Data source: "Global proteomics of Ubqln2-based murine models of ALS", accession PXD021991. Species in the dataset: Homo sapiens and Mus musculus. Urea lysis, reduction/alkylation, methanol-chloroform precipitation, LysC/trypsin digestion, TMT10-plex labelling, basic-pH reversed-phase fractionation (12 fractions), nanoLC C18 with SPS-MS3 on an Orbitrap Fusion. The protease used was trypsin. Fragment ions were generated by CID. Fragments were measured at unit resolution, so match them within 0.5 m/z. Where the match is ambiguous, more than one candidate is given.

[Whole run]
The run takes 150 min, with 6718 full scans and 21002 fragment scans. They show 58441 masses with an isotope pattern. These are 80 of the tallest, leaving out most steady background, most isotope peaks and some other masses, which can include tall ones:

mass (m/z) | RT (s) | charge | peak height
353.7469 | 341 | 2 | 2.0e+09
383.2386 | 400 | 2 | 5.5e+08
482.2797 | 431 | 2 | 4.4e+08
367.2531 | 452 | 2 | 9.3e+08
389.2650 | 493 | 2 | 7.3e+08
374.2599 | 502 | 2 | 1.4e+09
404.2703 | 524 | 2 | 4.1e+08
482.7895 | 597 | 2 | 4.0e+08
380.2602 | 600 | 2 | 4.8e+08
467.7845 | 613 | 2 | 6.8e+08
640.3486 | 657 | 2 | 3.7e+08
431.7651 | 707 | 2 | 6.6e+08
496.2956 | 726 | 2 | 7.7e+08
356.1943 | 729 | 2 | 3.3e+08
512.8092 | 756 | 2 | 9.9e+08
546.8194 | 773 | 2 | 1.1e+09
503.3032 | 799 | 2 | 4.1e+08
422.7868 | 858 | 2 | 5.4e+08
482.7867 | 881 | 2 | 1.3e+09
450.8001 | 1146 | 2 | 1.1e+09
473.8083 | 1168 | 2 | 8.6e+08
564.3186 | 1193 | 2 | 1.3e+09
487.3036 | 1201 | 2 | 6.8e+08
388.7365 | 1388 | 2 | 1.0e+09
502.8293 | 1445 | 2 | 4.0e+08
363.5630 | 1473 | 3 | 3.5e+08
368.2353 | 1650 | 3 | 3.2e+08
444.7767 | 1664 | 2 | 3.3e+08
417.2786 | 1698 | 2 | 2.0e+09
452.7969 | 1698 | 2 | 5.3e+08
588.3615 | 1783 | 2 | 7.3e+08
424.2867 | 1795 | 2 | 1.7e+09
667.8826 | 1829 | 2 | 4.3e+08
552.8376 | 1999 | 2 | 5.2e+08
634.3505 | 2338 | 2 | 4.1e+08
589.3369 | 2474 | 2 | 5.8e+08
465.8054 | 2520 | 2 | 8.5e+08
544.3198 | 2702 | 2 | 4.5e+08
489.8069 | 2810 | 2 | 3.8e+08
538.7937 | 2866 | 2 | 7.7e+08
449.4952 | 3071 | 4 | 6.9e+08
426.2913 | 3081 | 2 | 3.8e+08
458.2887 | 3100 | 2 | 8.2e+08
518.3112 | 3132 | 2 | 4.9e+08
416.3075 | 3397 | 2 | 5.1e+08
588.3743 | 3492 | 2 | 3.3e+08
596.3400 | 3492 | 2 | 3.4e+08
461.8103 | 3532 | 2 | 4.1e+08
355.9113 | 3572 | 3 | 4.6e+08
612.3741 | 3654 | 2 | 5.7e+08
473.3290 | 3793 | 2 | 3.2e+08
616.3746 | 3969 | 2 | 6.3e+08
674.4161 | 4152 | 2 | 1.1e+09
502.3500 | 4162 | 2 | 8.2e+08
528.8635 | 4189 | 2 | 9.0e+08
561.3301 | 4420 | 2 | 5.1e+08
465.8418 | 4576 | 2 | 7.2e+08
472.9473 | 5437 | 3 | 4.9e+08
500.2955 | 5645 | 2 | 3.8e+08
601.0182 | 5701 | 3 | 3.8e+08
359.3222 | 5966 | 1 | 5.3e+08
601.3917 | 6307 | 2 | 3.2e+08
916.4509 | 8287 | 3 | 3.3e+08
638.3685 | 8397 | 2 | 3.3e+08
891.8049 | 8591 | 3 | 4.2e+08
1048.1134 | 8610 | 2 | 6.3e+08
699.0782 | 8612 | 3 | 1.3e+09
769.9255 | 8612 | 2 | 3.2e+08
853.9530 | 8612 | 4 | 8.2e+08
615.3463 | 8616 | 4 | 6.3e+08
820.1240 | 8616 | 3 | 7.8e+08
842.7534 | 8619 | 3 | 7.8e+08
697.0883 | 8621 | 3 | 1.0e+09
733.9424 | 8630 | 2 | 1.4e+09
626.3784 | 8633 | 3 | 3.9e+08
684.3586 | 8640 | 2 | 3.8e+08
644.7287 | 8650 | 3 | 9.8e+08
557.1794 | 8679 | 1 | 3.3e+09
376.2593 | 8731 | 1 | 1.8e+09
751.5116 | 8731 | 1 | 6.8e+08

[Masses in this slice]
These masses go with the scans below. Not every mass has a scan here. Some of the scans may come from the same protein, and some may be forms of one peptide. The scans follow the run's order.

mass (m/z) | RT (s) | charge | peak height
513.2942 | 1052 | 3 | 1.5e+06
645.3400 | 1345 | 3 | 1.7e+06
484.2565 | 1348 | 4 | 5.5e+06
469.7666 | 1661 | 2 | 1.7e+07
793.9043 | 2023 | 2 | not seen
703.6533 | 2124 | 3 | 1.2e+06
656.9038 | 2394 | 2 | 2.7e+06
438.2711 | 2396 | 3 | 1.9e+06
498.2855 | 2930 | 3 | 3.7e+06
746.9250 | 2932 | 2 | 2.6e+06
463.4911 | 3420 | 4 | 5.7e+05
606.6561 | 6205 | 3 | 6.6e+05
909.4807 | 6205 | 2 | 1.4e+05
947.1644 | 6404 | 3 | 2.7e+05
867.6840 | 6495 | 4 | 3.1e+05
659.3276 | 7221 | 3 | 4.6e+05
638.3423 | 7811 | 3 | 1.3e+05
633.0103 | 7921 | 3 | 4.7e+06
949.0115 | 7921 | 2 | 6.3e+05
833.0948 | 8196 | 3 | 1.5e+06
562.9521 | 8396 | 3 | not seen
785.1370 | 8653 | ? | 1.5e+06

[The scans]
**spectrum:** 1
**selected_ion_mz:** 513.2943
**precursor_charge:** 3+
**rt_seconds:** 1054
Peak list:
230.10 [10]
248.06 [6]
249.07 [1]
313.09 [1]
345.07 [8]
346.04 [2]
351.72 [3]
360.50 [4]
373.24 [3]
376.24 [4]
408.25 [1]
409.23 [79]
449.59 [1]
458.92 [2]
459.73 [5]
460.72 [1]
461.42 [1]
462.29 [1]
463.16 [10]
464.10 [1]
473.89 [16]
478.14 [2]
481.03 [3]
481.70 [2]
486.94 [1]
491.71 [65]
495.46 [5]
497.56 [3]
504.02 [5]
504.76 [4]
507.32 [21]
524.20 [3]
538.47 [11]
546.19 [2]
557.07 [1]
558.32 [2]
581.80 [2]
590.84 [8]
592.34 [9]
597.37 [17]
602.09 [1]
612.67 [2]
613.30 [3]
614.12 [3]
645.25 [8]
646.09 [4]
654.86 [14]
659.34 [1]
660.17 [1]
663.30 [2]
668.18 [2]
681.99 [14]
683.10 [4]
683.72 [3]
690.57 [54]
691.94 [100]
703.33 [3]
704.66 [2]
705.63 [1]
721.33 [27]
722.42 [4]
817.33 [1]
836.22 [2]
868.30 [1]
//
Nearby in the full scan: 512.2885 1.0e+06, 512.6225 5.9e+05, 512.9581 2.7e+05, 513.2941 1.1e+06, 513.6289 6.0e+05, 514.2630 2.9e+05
Peak identities: {"y1": 376.24, "y2": 463.16, "y3": 592.34, "y4": 721.33, "y6^2": 597.37, "b1": 345.07, "b2^2": 351.72, "b3^2": 409.23, "b4^2": 473.89, "b5^2": 538.47, "y4-H2O": 703.33, "prec-H2O^3": 507.32, "y2 13C": 464.10, "y4 13C": 722.42}
Sequence: [+229.1629]-DK[+229.1629]DEESK[+229.1629]
Probability: 0.99

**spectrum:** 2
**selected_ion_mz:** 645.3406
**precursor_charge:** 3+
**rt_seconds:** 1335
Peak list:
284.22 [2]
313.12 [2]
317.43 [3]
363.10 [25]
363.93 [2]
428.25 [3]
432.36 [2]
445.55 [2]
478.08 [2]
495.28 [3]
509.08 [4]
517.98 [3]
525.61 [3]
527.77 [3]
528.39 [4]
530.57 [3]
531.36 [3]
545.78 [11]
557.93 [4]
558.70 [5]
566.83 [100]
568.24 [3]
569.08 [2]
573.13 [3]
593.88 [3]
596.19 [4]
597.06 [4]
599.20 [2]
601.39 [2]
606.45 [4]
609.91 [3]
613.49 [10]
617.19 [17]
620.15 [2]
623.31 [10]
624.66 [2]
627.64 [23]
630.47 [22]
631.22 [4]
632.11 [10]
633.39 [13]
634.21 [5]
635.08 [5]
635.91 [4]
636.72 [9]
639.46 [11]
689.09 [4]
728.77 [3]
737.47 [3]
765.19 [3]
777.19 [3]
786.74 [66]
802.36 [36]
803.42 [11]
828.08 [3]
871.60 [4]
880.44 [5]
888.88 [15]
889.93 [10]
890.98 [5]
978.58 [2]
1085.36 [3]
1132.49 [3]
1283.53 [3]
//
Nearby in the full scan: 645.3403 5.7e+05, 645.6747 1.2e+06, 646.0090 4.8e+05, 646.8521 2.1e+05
Peak identities: {"y3": 363.10, "y6": 632.11, "y8": 802.36, "y11": 1085.36, "y12^2": 593.88, "y13": 1283.53, "b2": 495.28, "b8": 1132.49, "b8^2": 566.83, "b12^2": 728.77, "b13^2": 786.74, "b15^2": 880.44, "b9^2 or a3": 623.31, "b3-H2O or y13-H2O^2": 633.39, "prec-H2O^3": 639.46, "y3 13C": 363.93, "y8 13C": 803.42}
Sequence: [+229.1629]-QHRPTPADLGPGDTSR
Probability: 0.99

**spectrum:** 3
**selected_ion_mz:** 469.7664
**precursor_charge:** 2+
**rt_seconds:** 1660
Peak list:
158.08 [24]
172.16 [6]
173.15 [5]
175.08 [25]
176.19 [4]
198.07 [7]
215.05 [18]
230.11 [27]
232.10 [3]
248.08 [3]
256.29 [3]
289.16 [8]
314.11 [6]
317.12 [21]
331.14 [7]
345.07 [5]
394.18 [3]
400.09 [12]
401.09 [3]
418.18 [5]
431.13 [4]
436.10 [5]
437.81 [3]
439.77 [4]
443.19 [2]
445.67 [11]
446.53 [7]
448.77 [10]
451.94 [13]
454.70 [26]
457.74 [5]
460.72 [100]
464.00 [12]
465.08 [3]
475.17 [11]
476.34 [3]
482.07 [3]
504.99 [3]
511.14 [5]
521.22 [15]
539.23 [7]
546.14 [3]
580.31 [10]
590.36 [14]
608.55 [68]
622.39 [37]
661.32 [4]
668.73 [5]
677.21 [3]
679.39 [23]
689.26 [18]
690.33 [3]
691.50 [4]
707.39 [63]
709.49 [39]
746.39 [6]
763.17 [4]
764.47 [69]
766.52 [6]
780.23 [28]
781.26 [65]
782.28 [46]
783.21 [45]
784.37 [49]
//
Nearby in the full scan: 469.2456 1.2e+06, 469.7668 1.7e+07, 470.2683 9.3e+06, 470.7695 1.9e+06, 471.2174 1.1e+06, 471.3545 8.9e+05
Peak identities: {"y1": 175.08, "y2": 232.10, "y3": 331.14, "y4": 418.18, "y5": 475.17, "y6": 622.39, "b1": 317.12, "b3": 521.22, "b4": 608.55, "b5": 707.39, "b6": 764.47, "y1-NH3": 158.08, "y2-NH3": 215.05, "y3-NH3": 314.11, "b4-H2O": 590.36, "b5-H2O": 689.26, "b6-H2O": 746.39, "a1": 289.16, "a4": 580.31, "a5": 679.39, "prec-H2O^2": 460.72, "y5 13C": 476.34, "b5-H2O 13C": 690.33}
Sequence: [+229.1629]-SFGSVGR
Probability: 0.99

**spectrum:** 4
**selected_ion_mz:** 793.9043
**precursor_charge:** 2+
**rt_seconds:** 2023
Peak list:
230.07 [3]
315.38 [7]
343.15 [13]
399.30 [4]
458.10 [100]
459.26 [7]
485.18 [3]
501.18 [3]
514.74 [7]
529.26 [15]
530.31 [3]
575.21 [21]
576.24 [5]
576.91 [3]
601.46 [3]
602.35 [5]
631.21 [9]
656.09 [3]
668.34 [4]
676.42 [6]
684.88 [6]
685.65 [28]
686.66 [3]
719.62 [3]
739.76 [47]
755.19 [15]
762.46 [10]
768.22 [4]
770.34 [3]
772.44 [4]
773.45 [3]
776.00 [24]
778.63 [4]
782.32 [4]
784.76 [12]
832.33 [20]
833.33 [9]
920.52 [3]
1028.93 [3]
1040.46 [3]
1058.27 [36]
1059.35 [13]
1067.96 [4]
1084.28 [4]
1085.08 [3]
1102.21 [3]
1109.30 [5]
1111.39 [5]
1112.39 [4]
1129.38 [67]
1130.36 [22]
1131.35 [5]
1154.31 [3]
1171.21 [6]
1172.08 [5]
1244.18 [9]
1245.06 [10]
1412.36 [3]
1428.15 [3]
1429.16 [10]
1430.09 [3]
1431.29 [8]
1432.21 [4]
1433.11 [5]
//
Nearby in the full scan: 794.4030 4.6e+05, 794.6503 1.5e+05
Peak identities: {"y10": 832.33, "y12": 1058.27, "y13": 1129.38, "y14": 1244.18, "b1": 343.15, "b2": 458.10, "b3": 529.26, "b5": 755.19, "b10": 1084.28, "b14": 1412.36, "y5-H2O": 485.18, "y12-H2O": 1040.46, "y13-H2O": 1111.39, "a3": 501.18, "prec-H2O^2": 784.76, "b2 13C": 459.26, "b3 13C": 530.31, "y10 13C": 833.33, "y12 13C": 1059.35, "y13 13C": 1130.36}
Sequence: [+229.1629]-LDAPEGGGGTSPSGR
Probability: 0.99

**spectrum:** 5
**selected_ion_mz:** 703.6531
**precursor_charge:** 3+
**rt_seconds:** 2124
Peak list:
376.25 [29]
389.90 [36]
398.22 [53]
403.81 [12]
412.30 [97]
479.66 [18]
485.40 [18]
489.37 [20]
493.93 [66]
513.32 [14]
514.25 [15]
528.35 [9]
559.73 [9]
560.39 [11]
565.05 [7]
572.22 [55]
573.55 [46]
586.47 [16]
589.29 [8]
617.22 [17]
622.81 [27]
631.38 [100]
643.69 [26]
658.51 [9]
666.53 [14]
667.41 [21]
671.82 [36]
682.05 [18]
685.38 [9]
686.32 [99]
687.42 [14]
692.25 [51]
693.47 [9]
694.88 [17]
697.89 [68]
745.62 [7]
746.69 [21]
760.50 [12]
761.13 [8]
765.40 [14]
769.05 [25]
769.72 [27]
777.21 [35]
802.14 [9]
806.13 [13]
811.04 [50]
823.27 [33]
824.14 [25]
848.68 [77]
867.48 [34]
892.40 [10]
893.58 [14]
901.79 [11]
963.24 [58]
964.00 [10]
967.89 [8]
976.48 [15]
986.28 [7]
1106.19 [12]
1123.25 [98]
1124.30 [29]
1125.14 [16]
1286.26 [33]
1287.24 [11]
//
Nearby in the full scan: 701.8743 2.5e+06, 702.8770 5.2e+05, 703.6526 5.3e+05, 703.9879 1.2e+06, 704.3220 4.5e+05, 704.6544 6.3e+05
Peak identities: {"y3": 376.25, "y4": 489.37, "y5": 617.22, "y6": 777.21, "y8": 963.24, "y9": 1123.25, "y10": 1286.26, "y10^2": 643.69, "y12^2": 769.72, "y12^3": 513.32, "y14^3": 589.29, "b3": 572.22, "b4": 686.32, "b5": 823.27, "b5^2": 412.30, "b6": 986.28, "b6^2": 493.93, "b7^2": 573.55, "b8^2": 631.38, "b9^2": 666.53, "b10^2": 746.69, "b11^2": 811.04, "b12^2": 867.48, "b14^2": 967.89, "b13-H2O^2": 901.79, "prec-H2O^3": 697.89, "b4 13C": 687.42, "y9 13C": 1124.30, "y10 13C": 1287.24}
Sequence: [+229.1629]-NVENHYC[+57.0215]DAC[+57.0215]QLSNR
Probability: 0.99

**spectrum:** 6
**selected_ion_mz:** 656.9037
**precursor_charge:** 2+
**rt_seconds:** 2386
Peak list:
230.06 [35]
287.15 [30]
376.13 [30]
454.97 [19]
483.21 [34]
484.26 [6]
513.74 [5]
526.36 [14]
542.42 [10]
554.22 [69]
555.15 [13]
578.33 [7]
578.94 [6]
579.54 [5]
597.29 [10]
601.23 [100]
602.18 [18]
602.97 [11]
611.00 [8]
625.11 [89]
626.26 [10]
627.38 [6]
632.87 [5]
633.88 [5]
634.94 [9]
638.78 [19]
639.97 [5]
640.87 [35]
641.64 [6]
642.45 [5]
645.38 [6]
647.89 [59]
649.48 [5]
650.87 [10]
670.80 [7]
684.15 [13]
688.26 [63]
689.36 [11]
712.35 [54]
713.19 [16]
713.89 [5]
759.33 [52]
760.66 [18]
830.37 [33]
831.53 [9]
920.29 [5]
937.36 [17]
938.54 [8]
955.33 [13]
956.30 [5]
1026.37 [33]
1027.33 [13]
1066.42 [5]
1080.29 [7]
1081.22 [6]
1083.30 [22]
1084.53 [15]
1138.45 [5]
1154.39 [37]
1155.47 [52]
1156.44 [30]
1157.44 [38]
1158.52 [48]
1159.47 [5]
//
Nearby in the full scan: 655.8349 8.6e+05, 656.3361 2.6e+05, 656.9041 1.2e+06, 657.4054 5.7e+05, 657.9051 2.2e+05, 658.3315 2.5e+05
Peak identities: {"y1": 376.13, "y3": 601.23, "y4": 688.26, "y5": 759.33, "y6": 830.37, "y8": 1026.37, "y8^2": 513.74, "b1": 287.15, "b3": 483.21, "b4": 554.22, "b6": 712.35, "b8": 937.36, "b8-NH3": 920.29, "a5": 597.29, "prec-H2O^2": 647.89, "b3 13C": 484.26, "b4 13C": 555.15, "y3 13C": 602.18, "y4 13C": 689.36, "b6 13C": 713.19, "y6 13C": 831.53, "b8 13C": 938.54, "y8 13C": 1027.33}
Sequence: [+229.1629]-GPVAASPQK[+229.1629]
Probability: 0.99

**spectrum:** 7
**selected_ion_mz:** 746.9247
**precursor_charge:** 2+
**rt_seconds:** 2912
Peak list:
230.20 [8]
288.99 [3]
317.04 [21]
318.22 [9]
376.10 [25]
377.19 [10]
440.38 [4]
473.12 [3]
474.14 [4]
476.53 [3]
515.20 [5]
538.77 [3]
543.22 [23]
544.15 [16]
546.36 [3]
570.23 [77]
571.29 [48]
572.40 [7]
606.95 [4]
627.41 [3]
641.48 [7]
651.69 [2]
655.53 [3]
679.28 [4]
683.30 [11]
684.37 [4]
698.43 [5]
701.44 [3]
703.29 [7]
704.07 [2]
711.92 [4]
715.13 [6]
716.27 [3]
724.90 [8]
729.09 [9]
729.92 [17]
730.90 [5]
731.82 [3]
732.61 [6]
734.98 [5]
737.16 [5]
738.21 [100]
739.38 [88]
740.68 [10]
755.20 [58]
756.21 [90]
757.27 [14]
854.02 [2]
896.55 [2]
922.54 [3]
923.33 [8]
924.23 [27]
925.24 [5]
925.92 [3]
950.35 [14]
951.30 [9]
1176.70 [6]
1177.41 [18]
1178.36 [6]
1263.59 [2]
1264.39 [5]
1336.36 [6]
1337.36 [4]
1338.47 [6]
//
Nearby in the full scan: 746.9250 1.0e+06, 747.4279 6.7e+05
Peak identities: {"y1": 376.10, "y2": 473.12, "y3": 570.23, "y7": 950.35, "b1": 317.04, "b3": 543.22, "b5": 755.20, "b7": 923.33, "b5-H2O": 737.16, "a1": 288.99, "a3": 515.20, "y7 13C": 951.30}
Sequence: [+229.1629]-SPEPDPAPPK[+229.1629]
Probability: 0.99

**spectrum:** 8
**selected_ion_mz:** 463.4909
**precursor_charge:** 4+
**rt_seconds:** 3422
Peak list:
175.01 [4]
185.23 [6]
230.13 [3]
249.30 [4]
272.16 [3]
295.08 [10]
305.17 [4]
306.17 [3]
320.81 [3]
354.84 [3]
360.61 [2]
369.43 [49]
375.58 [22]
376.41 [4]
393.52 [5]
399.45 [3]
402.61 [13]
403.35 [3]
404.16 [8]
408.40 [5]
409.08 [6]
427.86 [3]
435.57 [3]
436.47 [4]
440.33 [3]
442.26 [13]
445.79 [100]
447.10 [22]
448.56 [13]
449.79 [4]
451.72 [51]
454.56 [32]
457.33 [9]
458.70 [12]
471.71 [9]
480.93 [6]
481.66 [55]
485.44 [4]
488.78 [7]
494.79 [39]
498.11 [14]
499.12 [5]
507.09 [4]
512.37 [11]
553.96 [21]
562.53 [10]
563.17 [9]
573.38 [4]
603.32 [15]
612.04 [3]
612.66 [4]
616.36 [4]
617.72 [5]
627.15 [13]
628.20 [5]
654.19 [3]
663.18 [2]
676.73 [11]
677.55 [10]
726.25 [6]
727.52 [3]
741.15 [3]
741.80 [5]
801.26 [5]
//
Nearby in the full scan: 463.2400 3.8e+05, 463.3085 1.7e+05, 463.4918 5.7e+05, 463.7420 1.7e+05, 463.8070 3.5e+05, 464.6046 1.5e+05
Peak identities: {"y1": 175.01, "y2": 272.16, "y4": 498.11, "y5": 627.15, "y6": 726.25, "y10^3": 404.16, "y11^2": 663.18, "b7^2": 512.37, "b8^2": 562.53, "b8^3": 375.58, "b10^2": 676.73, "b10^3": 451.72, "b11^3": 494.79, "b8-H2O^2": 553.96, "b9-H2O^2": 603.32, "y3 or b8-H2O^3": 369.43, "prec-H2O^4": 458.70, "y4 13C": 499.12, "y5 13C": 628.20}
Sequence: [+229.1629]-ASHDFHVTVEEPPR via the M+1 peak
Probability: 0.99

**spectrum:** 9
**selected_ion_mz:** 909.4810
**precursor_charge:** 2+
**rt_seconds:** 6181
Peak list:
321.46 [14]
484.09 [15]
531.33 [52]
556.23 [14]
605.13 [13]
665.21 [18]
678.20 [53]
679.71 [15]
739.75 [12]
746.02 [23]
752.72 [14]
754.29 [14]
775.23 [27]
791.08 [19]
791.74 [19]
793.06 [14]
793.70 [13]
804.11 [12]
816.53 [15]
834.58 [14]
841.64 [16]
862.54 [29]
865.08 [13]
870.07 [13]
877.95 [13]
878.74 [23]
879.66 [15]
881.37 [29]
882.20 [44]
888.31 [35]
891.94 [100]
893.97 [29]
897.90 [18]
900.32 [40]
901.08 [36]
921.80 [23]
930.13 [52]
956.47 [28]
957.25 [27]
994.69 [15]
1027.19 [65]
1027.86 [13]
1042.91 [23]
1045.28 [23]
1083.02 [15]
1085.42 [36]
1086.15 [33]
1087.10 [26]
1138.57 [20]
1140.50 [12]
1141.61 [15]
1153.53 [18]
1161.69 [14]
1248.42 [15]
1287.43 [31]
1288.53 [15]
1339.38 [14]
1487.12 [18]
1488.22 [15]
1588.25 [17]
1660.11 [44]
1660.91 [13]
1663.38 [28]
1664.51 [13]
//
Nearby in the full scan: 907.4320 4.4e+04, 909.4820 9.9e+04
Peak identities: {"y3": 665.21, "y5": 956.47, "y6": 1027.19, "y7": 1140.50, "y8": 1287.43, "b3": 531.33, "b4": 678.20, "b6": 862.54, "b8": 1153.53, "y4-H2O": 775.23, "prec-H2O^2": 900.32, "y8 13C": 1288.53}
Sequence: [+229.1629]-TAEFLAYQC[+57.0215]EK[+229.1629]
Probability: 0.99

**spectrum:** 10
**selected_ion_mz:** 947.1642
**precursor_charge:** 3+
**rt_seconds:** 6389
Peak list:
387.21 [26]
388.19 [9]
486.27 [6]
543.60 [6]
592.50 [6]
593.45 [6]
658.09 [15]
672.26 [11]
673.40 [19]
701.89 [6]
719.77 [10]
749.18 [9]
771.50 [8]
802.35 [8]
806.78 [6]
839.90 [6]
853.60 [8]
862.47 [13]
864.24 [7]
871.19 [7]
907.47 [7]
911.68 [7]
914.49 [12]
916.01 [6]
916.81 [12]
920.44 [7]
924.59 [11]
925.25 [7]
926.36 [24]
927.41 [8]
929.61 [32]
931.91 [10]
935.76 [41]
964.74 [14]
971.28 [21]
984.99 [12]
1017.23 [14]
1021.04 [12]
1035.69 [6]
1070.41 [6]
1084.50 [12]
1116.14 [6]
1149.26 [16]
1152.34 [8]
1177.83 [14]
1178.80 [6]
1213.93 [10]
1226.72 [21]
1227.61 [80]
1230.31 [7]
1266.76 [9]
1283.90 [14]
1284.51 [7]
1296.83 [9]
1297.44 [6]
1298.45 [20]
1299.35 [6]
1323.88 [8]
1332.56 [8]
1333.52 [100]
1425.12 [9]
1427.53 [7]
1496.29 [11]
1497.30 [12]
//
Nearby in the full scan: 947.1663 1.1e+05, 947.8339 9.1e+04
Peak identities: {"y3": 387.21, "y4": 486.27, "b4": 658.09, "b10": 1297.44, "b12^2": 749.18, "b15^2": 871.19, "b16^2": 935.76, "b19^2": 1084.50, "b20^2": 1149.26, "b21^2": 1177.83, "b22^2": 1226.72, "b23^2": 1283.90, "b24^2": 1333.52, "b15-H2O^2": 862.47, "b16-H2O^2": 926.36, "b24-H2O^2": 1323.88, "y6 or y13^2": 672.26, "y3 13C": 388.19}
Sequence: [+229.1629]-AQTQPDDQAIQAGSTQGLQEGVLVR
Probability: 0.90

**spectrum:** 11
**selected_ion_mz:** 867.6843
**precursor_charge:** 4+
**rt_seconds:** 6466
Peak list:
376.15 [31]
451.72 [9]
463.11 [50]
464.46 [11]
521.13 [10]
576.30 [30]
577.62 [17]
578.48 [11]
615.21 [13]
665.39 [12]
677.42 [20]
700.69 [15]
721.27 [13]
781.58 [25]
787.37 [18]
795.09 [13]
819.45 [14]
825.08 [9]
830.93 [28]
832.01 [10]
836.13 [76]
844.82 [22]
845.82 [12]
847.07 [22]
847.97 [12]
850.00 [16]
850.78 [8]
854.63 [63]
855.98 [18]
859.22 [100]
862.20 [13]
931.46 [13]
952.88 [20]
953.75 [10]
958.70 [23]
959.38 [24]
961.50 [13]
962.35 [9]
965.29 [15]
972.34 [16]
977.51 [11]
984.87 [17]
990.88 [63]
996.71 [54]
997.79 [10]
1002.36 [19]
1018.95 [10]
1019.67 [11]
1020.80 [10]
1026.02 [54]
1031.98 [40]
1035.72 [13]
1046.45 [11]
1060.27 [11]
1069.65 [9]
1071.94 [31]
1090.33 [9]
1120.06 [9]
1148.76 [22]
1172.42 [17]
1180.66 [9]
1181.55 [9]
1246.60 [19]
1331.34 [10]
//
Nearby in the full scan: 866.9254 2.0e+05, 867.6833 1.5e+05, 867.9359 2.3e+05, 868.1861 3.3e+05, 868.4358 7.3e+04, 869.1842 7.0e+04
Peak identities: {"y1": 376.15, "y2": 463.11, "y3": 576.30, "y4": 677.42, "y7": 977.51, "y17^2": 1026.02, "y18^2": 1069.65, "y19^2": 1120.06, "y20^2": 1148.76, "b7": 972.34, "b9": 1172.42, "b14^2": 830.93, "b16^2": 931.46, "y5-H2O": 787.37, "b21-H2O^2": 1180.66}
Sequence: [+229.1629]-DDQQQGASLGTSQDNSQTSSLIDGQTLSK[+229.1629]
Probability: 0.99

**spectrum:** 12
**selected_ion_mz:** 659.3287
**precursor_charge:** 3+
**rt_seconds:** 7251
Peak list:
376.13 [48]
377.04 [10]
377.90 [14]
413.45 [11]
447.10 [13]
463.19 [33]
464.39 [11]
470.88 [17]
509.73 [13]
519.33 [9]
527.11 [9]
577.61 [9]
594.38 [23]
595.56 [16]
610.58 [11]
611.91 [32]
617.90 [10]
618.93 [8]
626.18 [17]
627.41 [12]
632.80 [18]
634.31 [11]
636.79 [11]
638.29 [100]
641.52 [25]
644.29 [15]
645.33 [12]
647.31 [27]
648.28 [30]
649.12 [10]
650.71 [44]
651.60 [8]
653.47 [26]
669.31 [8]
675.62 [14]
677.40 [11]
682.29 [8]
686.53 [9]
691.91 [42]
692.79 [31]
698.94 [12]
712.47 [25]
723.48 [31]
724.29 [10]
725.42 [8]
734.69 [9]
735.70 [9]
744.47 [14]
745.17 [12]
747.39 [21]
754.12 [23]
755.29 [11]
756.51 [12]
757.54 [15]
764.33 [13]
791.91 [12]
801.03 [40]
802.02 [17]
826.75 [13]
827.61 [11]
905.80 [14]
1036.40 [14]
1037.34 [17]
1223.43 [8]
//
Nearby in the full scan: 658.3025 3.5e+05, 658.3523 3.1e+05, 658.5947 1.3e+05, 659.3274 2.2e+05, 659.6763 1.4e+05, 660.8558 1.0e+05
Peak identities: {"y1": 376.13, "y2": 463.19, "y3": 594.38, "y5^2": 470.88, "b7": 1036.40, "b8^2": 611.91, "b9^2": 691.91, "b10^2": 757.54, "b11^2": 801.03, "b11-H2O^2": 791.91, "prec-H2O^3": 653.47, "y1 13C": 377.04, "y2 13C": 464.39}
Sequence: [+229.1629]-NIEADTYWC[+57.0215]MSK[+229.1629]
Probability: 0.90

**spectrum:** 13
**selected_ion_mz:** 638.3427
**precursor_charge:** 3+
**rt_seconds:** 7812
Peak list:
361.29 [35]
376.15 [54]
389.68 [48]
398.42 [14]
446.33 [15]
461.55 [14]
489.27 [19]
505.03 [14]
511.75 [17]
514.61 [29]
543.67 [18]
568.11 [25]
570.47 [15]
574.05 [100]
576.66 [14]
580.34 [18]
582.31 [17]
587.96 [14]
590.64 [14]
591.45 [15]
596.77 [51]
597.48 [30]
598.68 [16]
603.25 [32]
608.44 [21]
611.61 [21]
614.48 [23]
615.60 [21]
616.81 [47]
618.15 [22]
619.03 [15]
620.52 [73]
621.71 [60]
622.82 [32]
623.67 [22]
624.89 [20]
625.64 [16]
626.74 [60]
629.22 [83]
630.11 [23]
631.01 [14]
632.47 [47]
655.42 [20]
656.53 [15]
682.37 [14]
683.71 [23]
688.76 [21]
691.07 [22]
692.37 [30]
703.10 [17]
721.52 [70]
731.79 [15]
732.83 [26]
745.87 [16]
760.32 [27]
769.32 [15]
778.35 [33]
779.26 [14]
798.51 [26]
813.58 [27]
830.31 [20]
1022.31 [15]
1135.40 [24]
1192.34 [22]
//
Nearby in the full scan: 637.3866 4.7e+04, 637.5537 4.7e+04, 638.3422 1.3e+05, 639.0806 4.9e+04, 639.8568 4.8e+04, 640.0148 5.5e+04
Peak identities: {"y1": 376.15, "y4": 721.52, "y4^2": 361.29, "y5": 778.35, "y5^2": 389.68, "y6^2": 446.33, "y10^2": 611.61, "b4": 692.37, "b8": 1022.31, "b8^2": 511.75, "b9": 1135.40, "b10^2": 596.77, "b13^2": 769.32, "b10-H2O^2": 587.96, "y9^2 or b9^2": 568.11, "y5-H2O or b13-H2O^2": 760.32, "prec-H2O^3": 632.47}
Sequence: [+229.1629]-DFSISGGELGPTM[+15.9949]K[+229.1629]
Probability: 0.90

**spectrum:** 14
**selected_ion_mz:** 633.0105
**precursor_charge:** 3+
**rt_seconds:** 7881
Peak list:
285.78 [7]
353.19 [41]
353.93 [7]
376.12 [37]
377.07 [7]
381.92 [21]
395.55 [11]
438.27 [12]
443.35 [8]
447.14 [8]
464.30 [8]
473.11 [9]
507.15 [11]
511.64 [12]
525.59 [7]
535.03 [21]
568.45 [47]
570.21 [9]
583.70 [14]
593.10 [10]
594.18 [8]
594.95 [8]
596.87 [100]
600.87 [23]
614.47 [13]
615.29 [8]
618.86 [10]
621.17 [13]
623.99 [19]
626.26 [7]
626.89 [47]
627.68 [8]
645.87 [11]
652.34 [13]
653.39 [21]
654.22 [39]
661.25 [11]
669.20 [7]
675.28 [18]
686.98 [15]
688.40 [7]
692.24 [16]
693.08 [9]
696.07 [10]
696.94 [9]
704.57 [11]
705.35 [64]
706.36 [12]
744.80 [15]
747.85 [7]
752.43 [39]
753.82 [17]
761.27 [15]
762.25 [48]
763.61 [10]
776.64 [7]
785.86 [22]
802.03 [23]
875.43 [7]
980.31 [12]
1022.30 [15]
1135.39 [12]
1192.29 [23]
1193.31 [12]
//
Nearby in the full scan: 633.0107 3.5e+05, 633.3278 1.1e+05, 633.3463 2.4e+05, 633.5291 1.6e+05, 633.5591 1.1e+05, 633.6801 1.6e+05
Compared with scan 13, this peptide measures about 16.00 Da lighter. The peaks in common include scan 13's b4, b8, b8^2, b9, b10^2 and y1. Shifted by that mass, divided by the ion's charge: scan 13's y4 to 705.35, y4^2 to 353.19, y5 to 762.25.
Peak identities: {"y1": 376.12, "y2": 507.15, "y4": 705.35, "y4^2": 353.19, "y5": 762.25, "y6": 875.43, "y13^2": 776.64, "b4": 692.24, "b7^2": 447.14, "b8": 1022.30, "b8^2": 511.64, "b9": 1135.39, "b9^2": 568.45, "b10^2": 596.87, "b13-H2O^2": 752.43, "y6^2 or b7-H2O^2": 438.27, "b5-H2O or b13^2": 761.27, "prec-H2O^3": 626.89, "y1 13C": 377.07, "b4 13C": 693.08, "y4 13C": 706.36}
Sequence: [+229.1629]-DFSISGGELGPTMK[+229.1629]
Probability: 0.99

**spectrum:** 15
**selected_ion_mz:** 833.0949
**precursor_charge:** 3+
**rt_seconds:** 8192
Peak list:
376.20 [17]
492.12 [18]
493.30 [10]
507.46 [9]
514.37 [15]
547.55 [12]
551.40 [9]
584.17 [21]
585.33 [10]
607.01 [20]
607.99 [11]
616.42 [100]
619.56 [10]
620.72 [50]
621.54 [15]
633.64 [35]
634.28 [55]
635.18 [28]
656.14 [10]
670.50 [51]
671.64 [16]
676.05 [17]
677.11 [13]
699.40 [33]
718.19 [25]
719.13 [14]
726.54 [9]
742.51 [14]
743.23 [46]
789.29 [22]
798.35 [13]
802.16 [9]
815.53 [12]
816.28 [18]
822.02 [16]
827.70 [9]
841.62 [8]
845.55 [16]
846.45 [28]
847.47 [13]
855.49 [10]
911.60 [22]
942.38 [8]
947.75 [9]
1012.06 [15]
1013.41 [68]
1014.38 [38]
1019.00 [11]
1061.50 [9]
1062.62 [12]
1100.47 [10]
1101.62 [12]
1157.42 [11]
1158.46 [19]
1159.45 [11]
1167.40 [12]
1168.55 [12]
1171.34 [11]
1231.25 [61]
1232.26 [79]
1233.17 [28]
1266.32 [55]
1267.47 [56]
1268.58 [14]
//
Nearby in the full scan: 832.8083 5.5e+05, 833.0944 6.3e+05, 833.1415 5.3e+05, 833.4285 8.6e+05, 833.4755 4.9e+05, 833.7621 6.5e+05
Peak identities: none made
Sequence: unknown

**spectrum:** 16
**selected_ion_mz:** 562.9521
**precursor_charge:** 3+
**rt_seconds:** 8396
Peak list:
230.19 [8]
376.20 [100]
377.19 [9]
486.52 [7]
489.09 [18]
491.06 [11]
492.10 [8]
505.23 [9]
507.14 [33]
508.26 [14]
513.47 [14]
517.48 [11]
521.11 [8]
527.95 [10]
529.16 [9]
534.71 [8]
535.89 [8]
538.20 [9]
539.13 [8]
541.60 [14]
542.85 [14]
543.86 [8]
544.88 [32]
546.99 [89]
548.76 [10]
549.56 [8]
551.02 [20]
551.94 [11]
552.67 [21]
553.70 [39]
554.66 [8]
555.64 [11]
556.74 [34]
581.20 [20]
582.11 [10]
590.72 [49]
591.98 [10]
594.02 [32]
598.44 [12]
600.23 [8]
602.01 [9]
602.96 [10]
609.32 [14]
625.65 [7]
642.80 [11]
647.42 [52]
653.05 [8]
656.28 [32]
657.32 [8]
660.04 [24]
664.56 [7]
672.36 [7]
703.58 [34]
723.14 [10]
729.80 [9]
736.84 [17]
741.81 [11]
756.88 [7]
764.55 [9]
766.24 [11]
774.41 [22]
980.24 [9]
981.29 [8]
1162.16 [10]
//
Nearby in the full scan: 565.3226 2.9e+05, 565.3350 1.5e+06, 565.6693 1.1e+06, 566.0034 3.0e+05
Peak identities: {"y1": 376.20, "y2": 507.14, "y7^2": 551.02, "y11^2": 729.80, "b9": 980.24, "b9^2": 491.06, "b10^2": 546.99, "b11^2": 590.72, "b12^2": 656.28, "y2-H2O": 489.09, "b10-H2O^2": 538.20, "b12-H2O^2": 647.42, "y3 or y8^2": 594.02, "prec-H2O^3": 556.74, "y1 13C": 377.19, "y2 13C": 508.26}
Sequence: NNLSASMFDLSMK[+229.1629]
Probability: 0.99

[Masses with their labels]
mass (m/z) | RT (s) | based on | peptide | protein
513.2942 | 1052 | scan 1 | [+229.1629]-DK[+229.1629]DEESK[+229.1629] | Smarca4
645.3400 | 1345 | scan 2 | [+229.1629]-QHRPTPADLGPGDTSR | Cep170b
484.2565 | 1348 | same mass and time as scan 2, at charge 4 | [+229.1629]-QHRPTPADLGPGDTSR | Cep170b
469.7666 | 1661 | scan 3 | [+229.1629]-SFGSVGR | Cep170b
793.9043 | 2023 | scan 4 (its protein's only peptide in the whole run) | [+229.1629]-LDAPEGGGGTSPSGR | Pcdh7 (rests on one peptide)
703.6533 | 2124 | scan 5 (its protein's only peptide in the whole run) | [+229.1629]-NVENHYC[+57.0215]DAC[+57.0215]QLSNR | Ngly1 (rests on one peptide)
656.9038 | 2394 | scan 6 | [+229.1629]-GPVAASPQK[+229.1629] | Akap5
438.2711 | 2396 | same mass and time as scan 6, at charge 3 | [+229.1629]-GPVAASPQK[+229.1629] | Akap5
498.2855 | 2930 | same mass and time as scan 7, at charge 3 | [+229.1629]-SPEPDPAPPK[+229.1629] | Cep170b
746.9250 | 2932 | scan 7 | [+229.1629]-SPEPDPAPPK[+229.1629] | Cep170b
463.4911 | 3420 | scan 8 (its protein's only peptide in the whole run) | [+229.1629]-ASHDFHVTVEEPPR via the M+1 peak | Chl1 (rests on one peptide)
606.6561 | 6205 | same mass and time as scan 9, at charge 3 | [+229.1629]-TAEFLAYQC[+57.0215]EK[+229.1629] | Atp6v1b2 (or a close relative)
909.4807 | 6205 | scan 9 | [+229.1629]-TAEFLAYQC[+57.0215]EK[+229.1629] | Atp6v1b2 (or a close relative)
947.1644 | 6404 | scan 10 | [+229.1629]-AQTQPDDQAIQAGSTQGLQEGVLVR | Akap5
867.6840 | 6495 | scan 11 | [+229.1629]-DDQQQGASLGTSQDNSQTSSLIDGQTLSK[+229.1629] | Acsbg1
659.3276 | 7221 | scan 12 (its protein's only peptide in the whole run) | [+229.1629]-NIEADTYWC[+57.0215]MSK[+229.1629] | Tbc1d22a (rests on one peptide)
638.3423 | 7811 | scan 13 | [+229.1629]-DFSISGGELGPTM[+15.9949]K[+229.1629] | Acsbg1
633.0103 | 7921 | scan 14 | [+229.1629]-DFSISGGELGPTMK[+229.1629] | Acsbg1
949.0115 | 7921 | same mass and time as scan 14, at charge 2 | [+229.1629]-DFSISGGELGPTMK[+229.1629] | Acsbg1
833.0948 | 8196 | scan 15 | no label | -
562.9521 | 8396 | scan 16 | NNLSASMFDLSMK[+229.1629] | Rab11fip5
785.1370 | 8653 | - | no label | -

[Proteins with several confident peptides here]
- Scans 2, 3 and 7: 3 peptides of Centrosomal protein of 170 kDa protein B (Cep170b, Q80U49). These scans cover residues 487-493, 843-852 and 1004-1019 of its 1574 residues.
- Scans 6 and 10: 2 peptides of A-kinase anchor protein 5 (Akap5, D3YVF0). These scans cover residues 17-25 and 158-182 of its 745 residues.
- Scans 11, 13 and 14: 2 peptides of Long-chain-fatty-acid--CoA ligase ACSBG1 (Acsbg1, Q99PU5). These scans cover residues 23-51 and 685-698 of its 721 residues.